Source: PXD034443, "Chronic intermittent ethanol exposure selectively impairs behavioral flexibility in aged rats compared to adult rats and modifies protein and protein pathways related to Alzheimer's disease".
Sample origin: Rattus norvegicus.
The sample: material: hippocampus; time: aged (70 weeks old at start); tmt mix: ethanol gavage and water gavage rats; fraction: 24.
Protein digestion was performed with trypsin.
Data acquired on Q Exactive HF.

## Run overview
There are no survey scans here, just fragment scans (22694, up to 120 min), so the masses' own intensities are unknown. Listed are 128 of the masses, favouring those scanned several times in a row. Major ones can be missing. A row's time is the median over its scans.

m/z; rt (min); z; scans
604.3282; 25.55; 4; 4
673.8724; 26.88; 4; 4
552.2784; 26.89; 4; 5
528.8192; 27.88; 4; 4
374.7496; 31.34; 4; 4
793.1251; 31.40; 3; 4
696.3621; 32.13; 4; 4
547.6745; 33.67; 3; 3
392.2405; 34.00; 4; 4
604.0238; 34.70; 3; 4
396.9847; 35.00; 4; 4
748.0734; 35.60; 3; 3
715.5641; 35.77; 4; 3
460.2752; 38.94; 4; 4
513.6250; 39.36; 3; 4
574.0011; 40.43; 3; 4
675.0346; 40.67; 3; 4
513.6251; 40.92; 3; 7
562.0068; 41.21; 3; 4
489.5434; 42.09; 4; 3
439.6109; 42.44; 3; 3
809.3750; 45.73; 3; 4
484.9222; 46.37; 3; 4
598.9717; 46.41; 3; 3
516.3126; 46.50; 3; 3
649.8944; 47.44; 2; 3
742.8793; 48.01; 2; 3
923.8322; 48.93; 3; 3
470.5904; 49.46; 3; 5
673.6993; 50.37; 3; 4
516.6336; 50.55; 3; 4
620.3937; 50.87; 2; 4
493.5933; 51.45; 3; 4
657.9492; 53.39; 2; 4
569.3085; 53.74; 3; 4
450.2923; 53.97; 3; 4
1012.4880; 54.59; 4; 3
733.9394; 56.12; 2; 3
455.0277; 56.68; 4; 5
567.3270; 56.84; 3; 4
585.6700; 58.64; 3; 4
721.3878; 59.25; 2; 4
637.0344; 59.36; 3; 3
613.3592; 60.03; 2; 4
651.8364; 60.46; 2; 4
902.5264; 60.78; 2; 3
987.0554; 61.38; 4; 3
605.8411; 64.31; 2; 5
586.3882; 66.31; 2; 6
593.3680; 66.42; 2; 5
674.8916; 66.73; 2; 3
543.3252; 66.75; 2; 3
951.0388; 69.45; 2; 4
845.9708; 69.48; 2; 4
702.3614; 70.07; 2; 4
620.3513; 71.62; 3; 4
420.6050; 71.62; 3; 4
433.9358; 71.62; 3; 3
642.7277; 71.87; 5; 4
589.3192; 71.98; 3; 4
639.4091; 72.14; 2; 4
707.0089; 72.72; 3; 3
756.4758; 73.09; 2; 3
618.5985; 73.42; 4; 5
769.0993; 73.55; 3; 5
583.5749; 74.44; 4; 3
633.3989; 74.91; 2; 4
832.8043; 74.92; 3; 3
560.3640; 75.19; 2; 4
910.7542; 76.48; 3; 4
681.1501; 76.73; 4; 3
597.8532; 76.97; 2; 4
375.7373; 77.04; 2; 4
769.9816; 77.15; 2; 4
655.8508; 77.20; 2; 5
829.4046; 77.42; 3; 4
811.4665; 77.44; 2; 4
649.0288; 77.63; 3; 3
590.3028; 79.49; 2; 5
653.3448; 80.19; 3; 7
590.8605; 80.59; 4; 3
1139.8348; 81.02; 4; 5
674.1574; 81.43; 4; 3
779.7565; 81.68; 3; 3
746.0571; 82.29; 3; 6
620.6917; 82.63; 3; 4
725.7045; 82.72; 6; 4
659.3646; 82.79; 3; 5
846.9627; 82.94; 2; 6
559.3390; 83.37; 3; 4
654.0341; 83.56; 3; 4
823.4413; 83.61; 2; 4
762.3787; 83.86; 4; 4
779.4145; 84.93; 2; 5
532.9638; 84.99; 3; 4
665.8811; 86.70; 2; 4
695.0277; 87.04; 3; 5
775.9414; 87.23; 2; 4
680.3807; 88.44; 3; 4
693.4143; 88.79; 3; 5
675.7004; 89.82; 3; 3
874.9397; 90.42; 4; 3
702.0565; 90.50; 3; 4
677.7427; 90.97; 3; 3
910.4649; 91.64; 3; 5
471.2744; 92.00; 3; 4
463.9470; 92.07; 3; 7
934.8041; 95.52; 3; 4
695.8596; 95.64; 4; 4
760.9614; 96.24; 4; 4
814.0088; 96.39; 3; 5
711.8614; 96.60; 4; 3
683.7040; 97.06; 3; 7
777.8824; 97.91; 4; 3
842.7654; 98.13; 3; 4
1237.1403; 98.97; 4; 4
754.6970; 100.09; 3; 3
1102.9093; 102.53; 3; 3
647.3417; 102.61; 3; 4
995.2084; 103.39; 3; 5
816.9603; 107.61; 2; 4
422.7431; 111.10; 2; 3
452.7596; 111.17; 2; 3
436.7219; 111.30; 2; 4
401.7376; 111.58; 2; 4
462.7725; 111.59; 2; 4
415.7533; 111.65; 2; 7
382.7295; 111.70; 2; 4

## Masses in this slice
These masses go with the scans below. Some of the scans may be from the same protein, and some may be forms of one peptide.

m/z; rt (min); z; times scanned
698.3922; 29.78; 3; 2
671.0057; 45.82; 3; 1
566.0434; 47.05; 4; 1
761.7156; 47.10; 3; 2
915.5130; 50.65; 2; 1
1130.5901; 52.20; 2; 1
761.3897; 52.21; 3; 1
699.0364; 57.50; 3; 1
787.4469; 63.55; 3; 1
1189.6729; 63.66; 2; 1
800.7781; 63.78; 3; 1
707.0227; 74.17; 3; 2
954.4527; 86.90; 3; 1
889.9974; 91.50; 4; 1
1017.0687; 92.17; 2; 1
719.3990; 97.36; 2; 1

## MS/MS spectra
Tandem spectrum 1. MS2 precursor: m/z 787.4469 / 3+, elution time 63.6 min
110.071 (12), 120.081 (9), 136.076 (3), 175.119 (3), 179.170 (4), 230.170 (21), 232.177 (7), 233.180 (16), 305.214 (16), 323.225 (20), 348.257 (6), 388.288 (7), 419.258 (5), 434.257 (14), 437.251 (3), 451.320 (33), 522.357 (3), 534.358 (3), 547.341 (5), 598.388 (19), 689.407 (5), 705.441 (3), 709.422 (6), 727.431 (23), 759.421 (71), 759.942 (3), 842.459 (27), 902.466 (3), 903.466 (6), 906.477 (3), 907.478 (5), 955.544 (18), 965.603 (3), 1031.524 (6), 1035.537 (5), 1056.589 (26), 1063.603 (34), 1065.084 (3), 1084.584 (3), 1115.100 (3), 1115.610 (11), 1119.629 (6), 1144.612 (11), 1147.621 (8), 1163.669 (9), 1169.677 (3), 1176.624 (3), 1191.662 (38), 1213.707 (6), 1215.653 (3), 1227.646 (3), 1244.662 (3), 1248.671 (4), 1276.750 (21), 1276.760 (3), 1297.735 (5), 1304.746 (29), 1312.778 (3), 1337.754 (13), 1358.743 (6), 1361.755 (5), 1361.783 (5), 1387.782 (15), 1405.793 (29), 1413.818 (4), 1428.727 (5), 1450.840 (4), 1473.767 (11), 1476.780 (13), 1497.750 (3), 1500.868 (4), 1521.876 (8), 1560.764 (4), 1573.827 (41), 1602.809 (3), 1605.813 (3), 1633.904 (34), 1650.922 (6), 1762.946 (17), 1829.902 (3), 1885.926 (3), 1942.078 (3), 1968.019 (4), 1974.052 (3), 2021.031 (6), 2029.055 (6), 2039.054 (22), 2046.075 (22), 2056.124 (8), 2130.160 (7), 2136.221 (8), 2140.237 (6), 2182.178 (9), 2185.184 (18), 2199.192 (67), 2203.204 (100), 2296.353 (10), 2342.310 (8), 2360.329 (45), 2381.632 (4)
Marked peaks:
mz,ion
451.320,y1
598.388,y2
727.431,y3
842.459,y4
955.544,y5
1056.589,y6
1169.677,y7
1297.735,y8
1942.078,y11
419.258,b1
1063.603,b4
1191.662,b5
1304.746,b6
1405.793,b7
759.942,b8++
1633.904,b9
1762.946,b10
709.422,y3-H2O
1387.782,b7-H2O
1500.868,b8-H2O
1163.669,a5
1276.750,a6
2360.329,precursor
120.081,F immonium
305.214,cleaved tag
Possible peptides:
1) [TMTpro]-NK[TMTpro]D[Dehydrated]DQITLDEFK[TMTpro]: possible
2) [TMTpro]-NK[TMTpro]DD[Dehydrated]QITLDEFK[TMTpro]: possible
Protein: Visinin-like protein 1 (Vsnl1, P62762)

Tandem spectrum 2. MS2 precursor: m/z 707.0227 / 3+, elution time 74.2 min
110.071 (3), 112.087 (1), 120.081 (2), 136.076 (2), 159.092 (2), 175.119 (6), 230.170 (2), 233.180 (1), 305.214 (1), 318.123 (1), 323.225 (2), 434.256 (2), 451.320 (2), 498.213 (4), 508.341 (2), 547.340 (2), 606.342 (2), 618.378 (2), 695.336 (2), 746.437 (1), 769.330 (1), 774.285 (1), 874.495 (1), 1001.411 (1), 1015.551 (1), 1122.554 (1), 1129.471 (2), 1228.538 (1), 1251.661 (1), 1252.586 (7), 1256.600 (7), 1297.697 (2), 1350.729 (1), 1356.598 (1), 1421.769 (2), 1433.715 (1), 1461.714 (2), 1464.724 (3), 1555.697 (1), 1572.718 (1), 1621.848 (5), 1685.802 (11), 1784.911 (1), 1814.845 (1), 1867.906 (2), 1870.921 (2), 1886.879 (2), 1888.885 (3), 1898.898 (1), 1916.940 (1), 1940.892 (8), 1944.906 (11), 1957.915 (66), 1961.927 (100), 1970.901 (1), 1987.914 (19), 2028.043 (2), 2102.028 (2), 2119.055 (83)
Marked peaks: nothing assigned
Possible peptides: unknown

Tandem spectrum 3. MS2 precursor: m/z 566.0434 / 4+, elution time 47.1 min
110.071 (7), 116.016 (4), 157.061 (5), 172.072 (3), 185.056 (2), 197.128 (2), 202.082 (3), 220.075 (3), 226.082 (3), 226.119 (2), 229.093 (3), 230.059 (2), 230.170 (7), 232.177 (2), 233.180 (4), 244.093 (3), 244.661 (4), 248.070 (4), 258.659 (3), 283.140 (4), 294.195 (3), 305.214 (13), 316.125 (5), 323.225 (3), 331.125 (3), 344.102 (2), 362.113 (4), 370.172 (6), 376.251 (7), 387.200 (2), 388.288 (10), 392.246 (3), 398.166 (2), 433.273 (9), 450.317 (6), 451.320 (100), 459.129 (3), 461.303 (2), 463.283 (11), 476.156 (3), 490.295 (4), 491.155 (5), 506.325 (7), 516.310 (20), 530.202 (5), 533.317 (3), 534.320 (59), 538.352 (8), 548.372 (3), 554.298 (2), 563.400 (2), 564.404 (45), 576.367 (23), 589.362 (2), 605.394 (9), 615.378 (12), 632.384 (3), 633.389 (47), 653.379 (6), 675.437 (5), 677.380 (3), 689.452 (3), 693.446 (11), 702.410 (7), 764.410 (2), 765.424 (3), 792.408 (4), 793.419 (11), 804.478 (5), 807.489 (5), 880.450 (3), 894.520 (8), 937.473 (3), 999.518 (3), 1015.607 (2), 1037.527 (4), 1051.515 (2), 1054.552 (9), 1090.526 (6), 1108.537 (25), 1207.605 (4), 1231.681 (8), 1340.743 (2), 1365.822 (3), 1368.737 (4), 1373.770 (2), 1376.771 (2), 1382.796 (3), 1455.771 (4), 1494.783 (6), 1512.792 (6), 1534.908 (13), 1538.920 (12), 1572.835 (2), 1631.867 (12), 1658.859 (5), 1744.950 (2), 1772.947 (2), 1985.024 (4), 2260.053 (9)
Marked peaks:
mz,ion
451.320,y1
564.404,y2
693.446,y3
807.489,y4
894.520,y5
1054.552,y6
376.251,b1
433.273,b2
534.320,b3
633.389,b4
793.419,b5
880.450,b6
937.473,b7
1051.515,b8
1108.537,b9
1207.605,b10
675.437,y3-H2O
1037.527,y6-NH3
516.310,b3-H2O
615.378,b4-H2O
1090.526,b9-H2O
506.325,a3
605.394,a4
765.424,a5
172.072,internal-GN
202.082,internal-SN
220.075,internal-C[Carbamidomethyl]S-CO
226.082,internal-NE-H2O
229.093,internal-GNG
230.059,internal-C[Carbamidomethyl]S-H2O
244.093,internal-NE
248.070,internal-C[Carbamidomethyl]S
316.125,internal-SGNG
331.125,internal-SNE
344.102,internal-C[Carbamidomethyl]SN-H2O
362.113,internal-C[Carbamidomethyl]SN
491.155,internal-C[Carbamidomethyl]SNE
305.214,cleaved tag
Possible peptides:
1) [TMTpro]-AGTVC[Carbamidomethyl]SGNGVC[Carbamidomethyl]SNELK[TMTpro]: confident
Protein: ADAM metallopeptidase domain 22 (Adam22, A0A8I5Y6E8)

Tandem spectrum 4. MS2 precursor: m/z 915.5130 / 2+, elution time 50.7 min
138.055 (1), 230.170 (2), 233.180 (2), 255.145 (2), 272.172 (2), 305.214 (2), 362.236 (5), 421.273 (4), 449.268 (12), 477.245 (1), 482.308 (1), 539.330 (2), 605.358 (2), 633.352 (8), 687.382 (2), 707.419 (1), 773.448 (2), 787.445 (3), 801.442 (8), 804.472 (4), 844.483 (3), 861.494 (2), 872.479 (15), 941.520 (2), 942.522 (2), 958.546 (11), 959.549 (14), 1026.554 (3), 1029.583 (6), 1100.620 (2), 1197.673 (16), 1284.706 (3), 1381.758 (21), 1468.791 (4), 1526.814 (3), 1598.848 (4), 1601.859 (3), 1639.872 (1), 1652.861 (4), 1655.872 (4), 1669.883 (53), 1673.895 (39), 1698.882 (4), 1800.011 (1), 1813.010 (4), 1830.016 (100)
Marked peaks:
mz,ion
272.172,y2
482.308,y4
539.330,y5
707.419,y7
804.472,y8
861.494,y9
958.546,y10
1029.583,y11
1100.620,y12
1197.673,y13
1284.706,y14
1381.758,y15
1468.791,y16
362.236,b1
449.268,b2
633.352,b4
801.442,b6
872.479,b7
1026.554,b9
255.145,y2-NH3
787.445,y8-NH3
941.520,y10-NH3
421.273,a2
605.358,a4
773.448,a6
844.483,a7
1830.016,precursor
477.245,internal-PGPPAG
305.214,cleaved tag
Possible peptides:
1) [TMTpro]-GSPSPAAPGPPAGPLPR: confident
Protein: Capping protein regulator and myosin 1 linker 2 (Carmil2, A0A8I6AF10)

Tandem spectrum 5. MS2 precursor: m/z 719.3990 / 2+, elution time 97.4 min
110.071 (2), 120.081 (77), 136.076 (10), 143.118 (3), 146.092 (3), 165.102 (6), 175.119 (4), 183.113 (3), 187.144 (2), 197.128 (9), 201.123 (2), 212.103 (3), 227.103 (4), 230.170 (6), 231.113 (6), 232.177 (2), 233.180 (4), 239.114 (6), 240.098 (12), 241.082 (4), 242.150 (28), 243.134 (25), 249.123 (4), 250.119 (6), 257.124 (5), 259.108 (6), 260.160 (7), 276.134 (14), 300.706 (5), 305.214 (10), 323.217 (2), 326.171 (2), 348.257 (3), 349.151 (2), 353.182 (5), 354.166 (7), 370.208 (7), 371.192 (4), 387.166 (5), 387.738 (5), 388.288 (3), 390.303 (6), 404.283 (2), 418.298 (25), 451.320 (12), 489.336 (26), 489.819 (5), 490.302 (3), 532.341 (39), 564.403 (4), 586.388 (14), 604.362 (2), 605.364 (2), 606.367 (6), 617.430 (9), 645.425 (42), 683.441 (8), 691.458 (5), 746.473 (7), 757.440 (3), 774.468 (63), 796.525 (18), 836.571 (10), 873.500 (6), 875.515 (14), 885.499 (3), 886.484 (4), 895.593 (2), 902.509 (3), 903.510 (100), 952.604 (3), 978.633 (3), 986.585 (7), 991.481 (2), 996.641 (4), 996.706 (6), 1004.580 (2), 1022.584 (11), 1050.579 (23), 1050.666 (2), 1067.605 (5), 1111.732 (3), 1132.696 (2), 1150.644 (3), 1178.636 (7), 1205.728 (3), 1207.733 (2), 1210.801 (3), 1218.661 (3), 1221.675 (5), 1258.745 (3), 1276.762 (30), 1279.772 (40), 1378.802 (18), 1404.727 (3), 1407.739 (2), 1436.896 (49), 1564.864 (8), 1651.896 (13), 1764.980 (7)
Marked peaks:
mz,ion
260.160,y2
418.298,b1
532.341,b2
645.425,b3
774.468,b4
903.510,b5
1050.579,b6
1178.636,b7
242.150,y2-H2O
243.134,y2-NH3
370.208,y3-H2O
371.192,y3-NH3
757.440,b4-NH3
885.499,b5-H2O
886.484,b5-NH3
390.303,a1
617.430,a3
746.473,a4
875.515,a5
1022.584,a6
1150.644,a7
257.124,internal-QQ
276.134,internal-FQ
120.081,F immonium
305.214,cleaved tag
Possible peptides:
1) [TMTpro]-LNLEEFQQL: confident
Protein: Visinin-like protein 1 (Vsnl1, P62762) (or a close relative)

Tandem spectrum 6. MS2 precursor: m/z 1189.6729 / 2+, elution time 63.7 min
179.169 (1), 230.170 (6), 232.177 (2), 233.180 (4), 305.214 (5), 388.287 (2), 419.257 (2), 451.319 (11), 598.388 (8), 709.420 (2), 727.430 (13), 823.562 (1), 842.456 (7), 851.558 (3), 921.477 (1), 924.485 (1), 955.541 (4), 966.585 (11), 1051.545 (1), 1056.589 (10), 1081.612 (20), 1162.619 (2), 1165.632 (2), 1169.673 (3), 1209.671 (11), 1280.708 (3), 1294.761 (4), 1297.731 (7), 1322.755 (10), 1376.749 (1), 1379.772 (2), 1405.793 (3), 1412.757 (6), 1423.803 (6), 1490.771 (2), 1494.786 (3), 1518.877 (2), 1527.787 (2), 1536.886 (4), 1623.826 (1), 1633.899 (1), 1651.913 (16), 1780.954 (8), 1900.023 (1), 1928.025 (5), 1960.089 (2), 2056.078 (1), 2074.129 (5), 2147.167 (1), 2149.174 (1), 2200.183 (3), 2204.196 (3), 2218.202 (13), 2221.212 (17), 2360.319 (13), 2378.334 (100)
Marked peaks:
mz,ion
451.319,y1
598.388,y2
727.430,y3
842.456,y4
955.541,y5
1056.589,y6
1169.673,y7
1297.731,y8
1412.757,y9
1527.787,y10
1960.089,y11
419.257,b1
851.558,b2
966.585,b3
1081.612,b4
1209.671,b5
1322.755,b6
1423.803,b7
1536.886,b8
1651.913,b9
1780.954,b10
1928.025,b11
709.420,y3-H2O
1280.708,y8-NH3
1405.793,b7-H2O
1518.877,b8-H2O
1633.899,b9-H2O
823.562,a2
1294.761,a6
1900.023,a11
2378.334,precursor
305.214,cleaved tag
Possible peptides:
1) [TMTpro]-NK[TMTpro]DDQITLDEFK[TMTpro]: confident
Protein: Visinin-like protein 1 (Vsnl1, P62762)

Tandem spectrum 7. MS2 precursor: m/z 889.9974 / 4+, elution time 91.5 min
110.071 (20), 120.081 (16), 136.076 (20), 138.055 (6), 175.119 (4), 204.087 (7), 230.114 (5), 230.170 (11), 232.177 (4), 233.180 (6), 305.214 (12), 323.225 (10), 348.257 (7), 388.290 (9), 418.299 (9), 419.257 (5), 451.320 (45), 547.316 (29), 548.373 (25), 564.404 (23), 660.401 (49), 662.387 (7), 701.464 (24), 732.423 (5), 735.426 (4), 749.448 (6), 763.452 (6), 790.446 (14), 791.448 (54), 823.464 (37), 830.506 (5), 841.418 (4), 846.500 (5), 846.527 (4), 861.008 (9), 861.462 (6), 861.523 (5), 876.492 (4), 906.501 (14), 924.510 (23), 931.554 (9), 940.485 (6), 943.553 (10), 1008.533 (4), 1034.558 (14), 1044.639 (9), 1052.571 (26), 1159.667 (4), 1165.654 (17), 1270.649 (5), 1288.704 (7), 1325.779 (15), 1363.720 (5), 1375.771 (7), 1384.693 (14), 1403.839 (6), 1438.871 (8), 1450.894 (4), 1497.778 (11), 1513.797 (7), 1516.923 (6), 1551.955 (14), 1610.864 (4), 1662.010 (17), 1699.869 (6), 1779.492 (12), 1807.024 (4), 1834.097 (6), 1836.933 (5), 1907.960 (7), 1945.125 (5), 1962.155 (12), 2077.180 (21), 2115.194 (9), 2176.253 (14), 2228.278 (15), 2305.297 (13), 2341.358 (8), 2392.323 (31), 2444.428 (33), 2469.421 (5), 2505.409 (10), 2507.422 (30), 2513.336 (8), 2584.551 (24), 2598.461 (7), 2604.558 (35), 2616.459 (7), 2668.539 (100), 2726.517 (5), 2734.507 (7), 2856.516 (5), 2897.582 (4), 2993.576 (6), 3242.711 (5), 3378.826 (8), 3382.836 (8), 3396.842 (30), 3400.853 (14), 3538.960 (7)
Marked peaks:
mz,ion
451.320,y1
564.404,y2
701.464,y3
830.506,y4
931.554,y5
1044.639,y6
1159.667,y7
1288.704,y8
861.008,y9++
1834.097,y10
1962.155,y11
2077.180,y12
2176.253,y13
2305.297,y14
2392.323,y15
2505.409,y16
2734.507,y18
2897.582,y19
419.257,b1
547.316,b2
660.401,b3
823.464,b4
924.510,b5
1052.571,b6
1165.654,b7
2513.336,b16
2856.516,b19
2993.576,b20
1945.125,y11-NH3
2616.459,y17-NH3
906.501,b5-H2O
1034.558,b6-H2O
1363.720,b9-H2O
230.114,internal-TQ
110.071,H immonium
136.076,Y immonium
305.214,cleaved tag
Possible peptides:
1) [TMTpro]-NQIYTQLSEVDQIK[TMTpro]EDLTEHIK[TMTpro]: confident
Protein: Melanoma inhibitory activity protein 2 (Mia2, A0A8I5ZSK4)

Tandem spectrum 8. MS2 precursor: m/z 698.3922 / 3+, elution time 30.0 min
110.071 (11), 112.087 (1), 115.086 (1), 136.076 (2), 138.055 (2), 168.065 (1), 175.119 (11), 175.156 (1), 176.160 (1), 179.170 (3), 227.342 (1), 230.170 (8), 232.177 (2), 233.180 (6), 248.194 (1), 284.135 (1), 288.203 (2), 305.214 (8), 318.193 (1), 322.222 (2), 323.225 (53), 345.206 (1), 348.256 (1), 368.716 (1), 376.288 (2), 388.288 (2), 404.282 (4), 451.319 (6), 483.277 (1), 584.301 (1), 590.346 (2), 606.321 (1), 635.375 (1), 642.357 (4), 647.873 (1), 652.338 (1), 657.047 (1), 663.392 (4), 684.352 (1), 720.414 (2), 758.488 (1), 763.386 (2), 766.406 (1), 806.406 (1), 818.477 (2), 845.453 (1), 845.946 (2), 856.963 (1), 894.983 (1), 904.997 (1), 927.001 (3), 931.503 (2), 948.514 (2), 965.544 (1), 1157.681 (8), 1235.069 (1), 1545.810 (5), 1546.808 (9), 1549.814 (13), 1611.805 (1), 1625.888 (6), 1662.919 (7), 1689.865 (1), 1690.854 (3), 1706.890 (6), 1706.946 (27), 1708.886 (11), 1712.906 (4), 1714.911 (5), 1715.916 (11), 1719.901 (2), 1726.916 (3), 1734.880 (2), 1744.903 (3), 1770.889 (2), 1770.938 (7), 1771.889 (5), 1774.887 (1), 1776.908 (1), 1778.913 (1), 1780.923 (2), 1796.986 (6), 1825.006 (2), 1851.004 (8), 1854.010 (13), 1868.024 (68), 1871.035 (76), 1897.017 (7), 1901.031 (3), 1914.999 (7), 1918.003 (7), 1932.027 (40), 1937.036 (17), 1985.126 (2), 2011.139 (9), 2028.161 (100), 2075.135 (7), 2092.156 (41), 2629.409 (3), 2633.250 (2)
Marked peaks: nothing assigned
Possible peptides: no reliable match

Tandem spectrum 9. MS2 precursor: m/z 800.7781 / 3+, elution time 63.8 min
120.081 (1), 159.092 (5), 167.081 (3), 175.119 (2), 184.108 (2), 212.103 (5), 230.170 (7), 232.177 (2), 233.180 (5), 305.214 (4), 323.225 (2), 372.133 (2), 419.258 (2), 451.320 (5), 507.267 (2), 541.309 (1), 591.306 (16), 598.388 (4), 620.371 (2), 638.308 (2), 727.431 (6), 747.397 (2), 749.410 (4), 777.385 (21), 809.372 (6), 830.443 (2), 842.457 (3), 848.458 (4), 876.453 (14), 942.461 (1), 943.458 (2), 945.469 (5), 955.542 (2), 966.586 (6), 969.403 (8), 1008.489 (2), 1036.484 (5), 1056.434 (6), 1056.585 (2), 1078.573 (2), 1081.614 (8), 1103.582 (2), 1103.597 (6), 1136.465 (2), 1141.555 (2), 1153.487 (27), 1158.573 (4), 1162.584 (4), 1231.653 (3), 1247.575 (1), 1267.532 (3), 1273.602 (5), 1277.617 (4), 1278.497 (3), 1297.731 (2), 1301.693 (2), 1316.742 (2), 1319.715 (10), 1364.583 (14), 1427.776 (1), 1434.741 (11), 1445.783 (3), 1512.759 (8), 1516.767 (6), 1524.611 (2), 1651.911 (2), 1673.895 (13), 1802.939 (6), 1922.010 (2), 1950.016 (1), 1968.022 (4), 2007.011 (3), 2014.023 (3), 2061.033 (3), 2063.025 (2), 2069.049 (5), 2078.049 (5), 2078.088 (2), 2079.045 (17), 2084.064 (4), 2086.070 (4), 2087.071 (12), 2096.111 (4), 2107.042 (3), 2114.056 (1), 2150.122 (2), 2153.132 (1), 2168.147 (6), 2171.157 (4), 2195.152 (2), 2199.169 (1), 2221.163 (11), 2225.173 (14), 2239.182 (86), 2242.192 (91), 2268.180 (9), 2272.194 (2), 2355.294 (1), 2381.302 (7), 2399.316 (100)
Marked peaks:
mz,ion
451.320,y1
598.388,y2
727.431,y3
842.457,y4
955.542,y5
1056.585,y6
1297.731,y8
1434.741,y9
419.258,b1
966.586,b3
1103.597,b4
1231.653,b5
1445.783,b7
1673.895,b9
1802.939,b10
1950.016,b11
1427.776,b7-H2O
1922.010,a11
120.081,F immonium
305.214,cleaved tag
Possible peptides:
1) [TMTpro]-NK[TMTpro]DDQITLDEFK[TMTpro] + a sodium ion in place of a proton (+21.982 Da) (site open): possible
Protein: Visinin-like protein 1 (Vsnl1, P62762), if the peptide is right

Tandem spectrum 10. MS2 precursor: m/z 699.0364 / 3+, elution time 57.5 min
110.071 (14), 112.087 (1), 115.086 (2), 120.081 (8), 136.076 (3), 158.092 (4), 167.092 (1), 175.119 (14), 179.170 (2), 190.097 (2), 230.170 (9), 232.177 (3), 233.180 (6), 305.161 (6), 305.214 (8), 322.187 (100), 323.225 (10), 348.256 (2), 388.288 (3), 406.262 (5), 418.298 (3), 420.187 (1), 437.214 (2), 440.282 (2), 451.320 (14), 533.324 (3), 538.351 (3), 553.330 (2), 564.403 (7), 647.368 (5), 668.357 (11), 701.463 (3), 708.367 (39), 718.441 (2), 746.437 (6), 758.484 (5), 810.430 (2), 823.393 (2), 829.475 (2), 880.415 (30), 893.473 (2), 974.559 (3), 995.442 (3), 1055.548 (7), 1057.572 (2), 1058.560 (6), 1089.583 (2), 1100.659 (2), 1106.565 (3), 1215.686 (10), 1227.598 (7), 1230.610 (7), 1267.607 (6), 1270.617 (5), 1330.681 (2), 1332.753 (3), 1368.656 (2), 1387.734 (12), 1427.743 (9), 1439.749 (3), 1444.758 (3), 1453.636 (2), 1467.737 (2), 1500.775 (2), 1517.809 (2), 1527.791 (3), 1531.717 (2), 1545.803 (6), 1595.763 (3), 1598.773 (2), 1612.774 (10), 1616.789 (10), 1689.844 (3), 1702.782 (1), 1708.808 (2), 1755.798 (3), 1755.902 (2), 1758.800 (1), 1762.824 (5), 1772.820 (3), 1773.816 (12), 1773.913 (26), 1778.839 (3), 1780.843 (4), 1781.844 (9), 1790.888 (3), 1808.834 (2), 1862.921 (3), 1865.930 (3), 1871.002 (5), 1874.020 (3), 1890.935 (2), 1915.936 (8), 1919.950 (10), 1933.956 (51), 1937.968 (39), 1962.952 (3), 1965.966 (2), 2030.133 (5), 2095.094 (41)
Marked peaks:
mz,ion
175.119,y1
322.187,y2
437.214,y3
708.367,y6
823.393,y7
880.415,y8
995.442,y9
1427.743,y10
1689.844,y12
406.262,b1
553.330,b2
668.357,b3
1100.659,b4
1215.686,b5
1387.734,b7
1444.758,b8
1545.803,b9
1773.913,b11
158.092,y1-NH3
305.161,y2-NH3
420.187,y3-NH3
1527.791,b9-H2O
1755.902,b11-H2O
1517.809,a9
2095.094,precursor
810.430,internal-FDK[TMTpro]N[Deamidated]
112.087,R-NH3 immonium
120.081,F immonium
305.214,cleaved tag
Possible peptides:
1) [TMTpro]-TFDK[TMTpro]N[Deamidated]GDGTIDFR: confident
Protein: Visinin-like protein 1 (Vsnl1, P62762) (or a close relative)

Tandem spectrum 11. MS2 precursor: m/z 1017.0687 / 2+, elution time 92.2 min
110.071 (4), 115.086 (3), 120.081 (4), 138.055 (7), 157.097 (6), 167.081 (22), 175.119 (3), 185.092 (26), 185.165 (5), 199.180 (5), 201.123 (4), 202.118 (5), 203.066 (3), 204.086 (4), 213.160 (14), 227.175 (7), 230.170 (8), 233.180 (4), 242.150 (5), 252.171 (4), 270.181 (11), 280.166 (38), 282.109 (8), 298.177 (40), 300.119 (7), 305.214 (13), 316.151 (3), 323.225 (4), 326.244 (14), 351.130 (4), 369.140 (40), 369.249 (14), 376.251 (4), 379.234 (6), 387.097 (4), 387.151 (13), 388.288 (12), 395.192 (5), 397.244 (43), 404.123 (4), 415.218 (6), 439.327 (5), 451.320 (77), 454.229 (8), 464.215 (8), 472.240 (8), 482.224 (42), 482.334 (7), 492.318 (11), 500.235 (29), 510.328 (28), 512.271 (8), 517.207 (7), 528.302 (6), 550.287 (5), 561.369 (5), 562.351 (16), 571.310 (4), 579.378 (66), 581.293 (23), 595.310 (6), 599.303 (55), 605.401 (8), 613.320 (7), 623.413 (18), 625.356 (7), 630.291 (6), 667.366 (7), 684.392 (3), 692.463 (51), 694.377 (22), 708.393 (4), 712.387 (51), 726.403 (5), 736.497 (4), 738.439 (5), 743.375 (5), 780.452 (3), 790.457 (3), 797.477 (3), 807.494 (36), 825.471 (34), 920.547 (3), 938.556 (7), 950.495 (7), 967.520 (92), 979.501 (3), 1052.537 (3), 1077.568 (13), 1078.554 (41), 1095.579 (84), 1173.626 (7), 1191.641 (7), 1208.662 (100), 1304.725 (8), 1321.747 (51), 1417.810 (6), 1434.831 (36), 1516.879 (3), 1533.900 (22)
Marked peaks:
mz,ion
451.320,y1
579.378,y2
692.463,y3
807.494,y4
967.520,y5
1095.579,y6
1208.662,y7
1321.747,y8
1434.831,y9
1533.900,y10
203.066,b2
300.119,b3
387.151,b4
500.235,b5
599.303,b6
712.387,b7
825.471,b8
938.556,b9
561.369,y2-H2O
562.351,y2-NH3
790.457,y4-NH3
950.495,y5-NH3
1077.568,y6-H2O
1078.554,y6-NH3
1191.641,y7-NH3
1304.725,y8-NH3
1417.810,y9-NH3
1516.879,y10-NH3
282.109,b3-H2O
369.140,b4-H2O
482.224,b5-H2O
581.293,b6-H2O
694.377,b7-H2O
920.547,b9-H2O
472.240,a5
571.310,a6
684.392,a7
797.477,a8
157.097,internal-PS-CO
167.081,internal-PS-H2O
185.092,internal-PS
185.165,internal-IV-CO
199.180,internal-LL-CO
201.123,internal-SI
213.160,internal-IV
227.175,internal-LL
242.150,internal-LQ
280.166,internal-PSI-H2O
298.177,internal-PSI
326.244,internal-IVL
397.244,internal-PSIV
404.123,internal-QC[Carbamidomethyl]D
439.327,internal-IVLL
510.328,internal-PSIVL
517.207,internal-LQC[Carbamidomethyl]D
623.413,internal-PSIVLL
305.214,cleaved tag
Possible peptides:
1) SDPSIVLLLQC[Carbamidomethyl]DIQK[TMTpro]: confident
Protein: Visinin-like protein 1 (Vsnl1, P62762)

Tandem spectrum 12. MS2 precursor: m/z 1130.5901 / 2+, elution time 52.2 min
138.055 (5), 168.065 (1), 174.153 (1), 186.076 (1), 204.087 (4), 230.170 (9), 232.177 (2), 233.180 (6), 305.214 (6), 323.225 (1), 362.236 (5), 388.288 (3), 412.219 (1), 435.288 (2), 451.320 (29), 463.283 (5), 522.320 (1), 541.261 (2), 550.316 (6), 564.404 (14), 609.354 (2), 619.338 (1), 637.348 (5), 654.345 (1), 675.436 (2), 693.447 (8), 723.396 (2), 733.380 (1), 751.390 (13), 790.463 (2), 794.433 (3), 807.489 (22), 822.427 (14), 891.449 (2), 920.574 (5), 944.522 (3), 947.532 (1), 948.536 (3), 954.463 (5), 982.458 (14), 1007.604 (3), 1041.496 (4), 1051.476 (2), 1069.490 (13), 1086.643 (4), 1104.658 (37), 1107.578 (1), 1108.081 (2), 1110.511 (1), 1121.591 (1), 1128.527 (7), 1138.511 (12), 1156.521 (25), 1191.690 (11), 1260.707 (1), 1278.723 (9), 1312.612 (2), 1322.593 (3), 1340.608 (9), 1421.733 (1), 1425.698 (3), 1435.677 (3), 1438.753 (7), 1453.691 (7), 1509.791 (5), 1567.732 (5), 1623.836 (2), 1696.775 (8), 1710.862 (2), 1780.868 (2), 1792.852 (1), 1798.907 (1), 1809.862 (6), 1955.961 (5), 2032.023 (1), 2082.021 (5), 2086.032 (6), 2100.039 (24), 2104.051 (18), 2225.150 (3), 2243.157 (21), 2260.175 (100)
Marked peaks:
mz,ion
451.320,y1
564.404,y2
693.447,y3
807.489,y4
920.574,y5
1007.604,y6
1104.658,y7
1191.690,y8
1278.723,y9
1438.753,y10
1509.791,y11
1623.836,y12
1710.862,y13
362.236,b1
463.283,b2
550.316,b3
637.348,b4
751.390,b5
822.427,b6
982.458,b7
1069.490,b8
1156.521,b9
1340.608,b11
1453.691,b12
1567.732,b13
1696.775,b14
1809.862,b15
675.436,y3-H2O
790.463,y4-NH3
1086.643,y7-H2O
1260.707,y9-H2O
1421.733,y10-NH3
1780.868,y14-NH3
619.338,b4-H2O
733.380,b5-H2O
1051.476,b8-H2O
1138.511,b9-H2O
1322.593,b11-H2O
1435.677,b12-H2O
435.288,a2
522.320,a3
609.354,a4
723.396,a5
794.433,a6
954.463,a7
1041.496,a8
1128.527,a9
1312.612,a11
1425.698,a12
1121.591,precursor-H2O++
2260.175,precursor
412.219,internal-PSIN
541.261,internal-PSINE
654.345,internal-PSINEL
305.214,cleaved tag
Possible peptides:
1) [TMTpro]-GTSSNAC[Carbamidomethyl]SSPSINELK[TMTpro]: confident
Protein: ADP-ribosyl cyclase/cyclic ADP-ribose hydrolase 1 (Cd38, Q64244)

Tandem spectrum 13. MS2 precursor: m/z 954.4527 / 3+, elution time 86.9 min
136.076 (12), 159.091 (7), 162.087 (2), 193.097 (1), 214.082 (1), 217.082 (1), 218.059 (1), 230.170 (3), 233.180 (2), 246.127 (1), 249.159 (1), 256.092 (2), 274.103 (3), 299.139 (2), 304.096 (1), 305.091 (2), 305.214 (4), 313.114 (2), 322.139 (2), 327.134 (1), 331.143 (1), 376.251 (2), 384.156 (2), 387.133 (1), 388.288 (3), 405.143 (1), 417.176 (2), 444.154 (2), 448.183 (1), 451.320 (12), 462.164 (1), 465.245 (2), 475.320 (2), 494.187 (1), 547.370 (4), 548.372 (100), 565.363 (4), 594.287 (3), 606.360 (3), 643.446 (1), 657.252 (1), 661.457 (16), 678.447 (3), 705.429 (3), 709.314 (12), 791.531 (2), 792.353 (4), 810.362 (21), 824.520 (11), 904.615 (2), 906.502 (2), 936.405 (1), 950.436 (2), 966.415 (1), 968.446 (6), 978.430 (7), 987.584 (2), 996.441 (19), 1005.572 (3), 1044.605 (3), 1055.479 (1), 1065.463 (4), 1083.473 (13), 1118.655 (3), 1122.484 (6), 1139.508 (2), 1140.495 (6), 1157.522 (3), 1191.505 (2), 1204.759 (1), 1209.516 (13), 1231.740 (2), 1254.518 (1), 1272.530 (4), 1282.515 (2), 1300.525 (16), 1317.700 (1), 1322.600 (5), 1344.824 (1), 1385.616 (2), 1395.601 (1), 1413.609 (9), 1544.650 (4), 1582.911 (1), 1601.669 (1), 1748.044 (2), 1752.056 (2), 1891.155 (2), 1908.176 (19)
Marked peaks:
mz,ion
451.320,y1
548.372,y2
661.457,y3
824.520,y4
987.584,y5
1044.605,y6
1317.700,y9
465.245,b1
594.287,b2
709.314,b3
810.362,b4
996.441,b5
1083.473,b6
1140.495,b7
1300.525,b8
1413.609,b9
1544.650,b10
1601.669,b11
643.446,y3-H2O
792.353,b4-H2O
978.430,b5-H2O
1065.463,b6-H2O
1122.484,b7-H2O
1282.515,b8-H2O
1395.601,b9-H2O
968.446,a5
1055.479,a6
1272.530,a8
1385.616,a9
217.082,internal-DT
218.059,internal-GC[Carbamidomethyl]
256.092,internal-GDT-H2O
274.103,internal-GDT
299.139,internal-YY-CO
304.096,internal-MGD
305.091,internal-SGC[Carbamidomethyl]
322.139,internal-TGY
327.134,internal-YY
331.143,internal-WSG
384.156,internal-GYY
405.143,internal-MGDT
136.076,Y immonium
159.091,W immonium
305.214,cleaved tag
Possible peptides:
1) [TMTpro]-C[Carbamidomethyl]EDTWSGC[Carbamidomethyl]IMGDTGYYLPK[TMTpro]: confident
Protein: ADAM metallopeptidase domain 22 (Adam22, A0A8I5Y6E8)

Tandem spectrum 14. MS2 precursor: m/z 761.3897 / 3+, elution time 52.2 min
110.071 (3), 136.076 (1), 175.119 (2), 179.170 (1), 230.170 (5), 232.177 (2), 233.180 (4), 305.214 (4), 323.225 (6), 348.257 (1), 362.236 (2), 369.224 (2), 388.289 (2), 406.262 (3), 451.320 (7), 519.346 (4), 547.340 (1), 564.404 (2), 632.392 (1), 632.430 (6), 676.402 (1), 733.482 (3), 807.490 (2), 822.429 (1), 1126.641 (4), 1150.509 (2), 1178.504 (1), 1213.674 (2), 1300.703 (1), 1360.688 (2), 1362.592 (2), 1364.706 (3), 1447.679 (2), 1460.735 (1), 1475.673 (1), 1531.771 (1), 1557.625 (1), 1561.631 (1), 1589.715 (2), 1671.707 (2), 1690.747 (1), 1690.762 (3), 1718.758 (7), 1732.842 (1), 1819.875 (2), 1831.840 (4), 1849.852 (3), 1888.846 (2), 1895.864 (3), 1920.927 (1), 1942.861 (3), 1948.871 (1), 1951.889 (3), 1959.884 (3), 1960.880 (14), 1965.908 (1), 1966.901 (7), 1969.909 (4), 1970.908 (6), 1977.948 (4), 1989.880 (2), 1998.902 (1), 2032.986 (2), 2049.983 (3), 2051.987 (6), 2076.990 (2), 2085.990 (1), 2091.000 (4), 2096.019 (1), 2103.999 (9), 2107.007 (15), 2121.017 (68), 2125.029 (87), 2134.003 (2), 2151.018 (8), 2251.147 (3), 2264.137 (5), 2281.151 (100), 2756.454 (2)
Marked peaks: nothing assigned
Possible peptides: no confident match

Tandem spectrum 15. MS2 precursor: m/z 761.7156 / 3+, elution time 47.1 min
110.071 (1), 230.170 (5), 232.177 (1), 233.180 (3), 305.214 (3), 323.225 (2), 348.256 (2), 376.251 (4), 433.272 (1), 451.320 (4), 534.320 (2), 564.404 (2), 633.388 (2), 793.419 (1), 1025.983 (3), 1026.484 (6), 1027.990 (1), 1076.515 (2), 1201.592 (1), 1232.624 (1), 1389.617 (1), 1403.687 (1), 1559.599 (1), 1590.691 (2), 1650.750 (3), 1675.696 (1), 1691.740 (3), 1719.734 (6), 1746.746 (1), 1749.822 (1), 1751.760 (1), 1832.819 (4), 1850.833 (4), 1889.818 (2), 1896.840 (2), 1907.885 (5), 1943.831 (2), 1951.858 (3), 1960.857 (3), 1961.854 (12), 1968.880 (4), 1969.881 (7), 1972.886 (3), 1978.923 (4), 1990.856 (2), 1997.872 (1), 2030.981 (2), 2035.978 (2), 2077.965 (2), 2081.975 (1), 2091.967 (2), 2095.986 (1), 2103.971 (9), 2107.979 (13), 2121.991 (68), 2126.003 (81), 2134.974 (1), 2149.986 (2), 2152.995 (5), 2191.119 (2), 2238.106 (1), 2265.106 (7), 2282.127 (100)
Marked peaks: nothing assigned
Possible peptides: unassigned

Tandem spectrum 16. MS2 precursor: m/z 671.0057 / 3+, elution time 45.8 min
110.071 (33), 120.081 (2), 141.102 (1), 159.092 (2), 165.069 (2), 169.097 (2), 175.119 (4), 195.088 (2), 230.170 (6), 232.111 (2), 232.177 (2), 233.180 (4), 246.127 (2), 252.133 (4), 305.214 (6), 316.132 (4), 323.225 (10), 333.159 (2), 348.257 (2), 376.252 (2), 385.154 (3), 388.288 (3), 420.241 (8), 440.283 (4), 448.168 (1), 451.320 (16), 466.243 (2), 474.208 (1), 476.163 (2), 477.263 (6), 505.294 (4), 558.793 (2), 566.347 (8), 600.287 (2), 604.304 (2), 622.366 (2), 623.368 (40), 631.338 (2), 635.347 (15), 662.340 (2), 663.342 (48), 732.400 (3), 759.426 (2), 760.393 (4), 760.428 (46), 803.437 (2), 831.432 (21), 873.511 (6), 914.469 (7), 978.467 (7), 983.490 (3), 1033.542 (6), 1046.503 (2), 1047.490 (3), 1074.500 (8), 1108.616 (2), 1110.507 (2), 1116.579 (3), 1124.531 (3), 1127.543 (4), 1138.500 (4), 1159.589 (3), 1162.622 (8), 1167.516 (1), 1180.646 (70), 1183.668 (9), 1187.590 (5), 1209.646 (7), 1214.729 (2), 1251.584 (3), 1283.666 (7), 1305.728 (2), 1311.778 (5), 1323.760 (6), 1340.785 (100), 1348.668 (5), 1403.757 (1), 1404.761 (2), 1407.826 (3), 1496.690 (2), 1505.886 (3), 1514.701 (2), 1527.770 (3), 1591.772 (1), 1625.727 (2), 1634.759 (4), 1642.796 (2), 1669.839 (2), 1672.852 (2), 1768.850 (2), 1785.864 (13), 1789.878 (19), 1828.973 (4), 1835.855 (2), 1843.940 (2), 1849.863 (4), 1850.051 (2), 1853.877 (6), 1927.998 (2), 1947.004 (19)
Marked peaks:
mz,ion
451.320,y1
566.347,y2
623.368,y3
760.428,y4
873.511,y5
1033.542,y6
1348.668,y9
1591.772,y11
420.241,b1
477.263,b2
663.342,b3
760.393,b4
831.432,b5
978.467,b6
1138.500,b7
1251.584,b8
1116.579,y7-CH4SO
1527.770,y11-CH4SO
914.469,b6-CH4SO
1074.500,b7-CH4SO
1187.590,b8-CH4SO
1496.690,b11-CH4SO
635.347,a3
732.400,a4
803.437,a5
1110.507,a7
316.132,internal-PAM[Oxidation]
476.163,internal-PAM[Oxidation]C[Carbamidomethyl]
110.071,H immonium
159.092,W immonium
305.214,cleaved tag
Possible peptides:
1) [TMTpro]-DGWPAM[Oxidation]C[Carbamidomethyl]IHGDK[TMTpro]: confident
Protein: RNA helicase (Ddx17, A6HSS3)

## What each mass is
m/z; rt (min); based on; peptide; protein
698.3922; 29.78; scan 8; unassigned; -
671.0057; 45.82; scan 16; [TMTpro]-DGWPAM[Oxidation]C[Carbamidomethyl]IHGDK[TMTpro]; Ddx17
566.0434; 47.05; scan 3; [TMTpro]-AGTVC[Carbamidomethyl]SGNGVC[Carbamidomethyl]SNELK[TMTpro]; Adam22
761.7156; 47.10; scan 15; unassigned; -
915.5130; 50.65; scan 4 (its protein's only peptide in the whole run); [TMTpro]-GSPSPAAPGPPAGPLPR; Carmil2 (rests on one peptide)
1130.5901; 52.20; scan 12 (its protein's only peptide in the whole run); [TMTpro]-GTSSNAC[Carbamidomethyl]SSPSINELK[TMTpro]; Cd38 (rests on one peptide)
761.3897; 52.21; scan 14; unassigned; -
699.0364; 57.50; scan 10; [TMTpro]-TFDK[TMTpro]N[Deamidated]GDGTIDFR; Vsnl1 (or a close relative)
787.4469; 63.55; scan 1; [TMTpro]-NK[TMTpro]D[Dehydrated]DQITLDEFK[TMTpro] (site uncertain); Vsnl1
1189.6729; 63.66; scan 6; [TMTpro]-NK[TMTpro]DDQITLDEFK[TMTpro]; Vsnl1
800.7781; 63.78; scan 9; [TMTpro]-NK[TMTpro]DDQITLDEFK[TMTpro] with a sodium ion in place of a proton (+21.982 Da) (unlocalised) (only a guess); Vsnl1, if the peptide is right
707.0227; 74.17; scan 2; unassigned; -
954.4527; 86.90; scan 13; [TMTpro]-C[Carbamidomethyl]EDTWSGC[Carbamidomethyl]IMGDTGYYLPK[TMTpro]; Adam22
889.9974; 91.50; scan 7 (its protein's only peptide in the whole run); [TMTpro]-NQIYTQLSEVDQIK[TMTpro]EDLTEHIK[TMTpro]; Mia2 (rests on one peptide)
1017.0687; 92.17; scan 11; SDPSIVLLLQC[Carbamidomethyl]DIQK[TMTpro]; Vsnl1
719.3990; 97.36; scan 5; [TMTpro]-LNLEEFQQL; Vsnl1 (or a close relative)

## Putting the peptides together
- Scans 1, 5, 6, 10 and 11: 4 peptides of Visinin-like protein 1 (Vsnl1, P62762). These scans cover residues 43-51, 71-83, 161-172 and 177-191 of its 191 residues. 2 of the peptides could also come from a close relative. Scan 9 may belong here too.
- Scans 3 and 13: 2 peptides of ADAM metallopeptidase domain 22 (Adam22, A0A8I5Y6E8). These scans cover residues 391-409 and 681-696 of its 967 residues.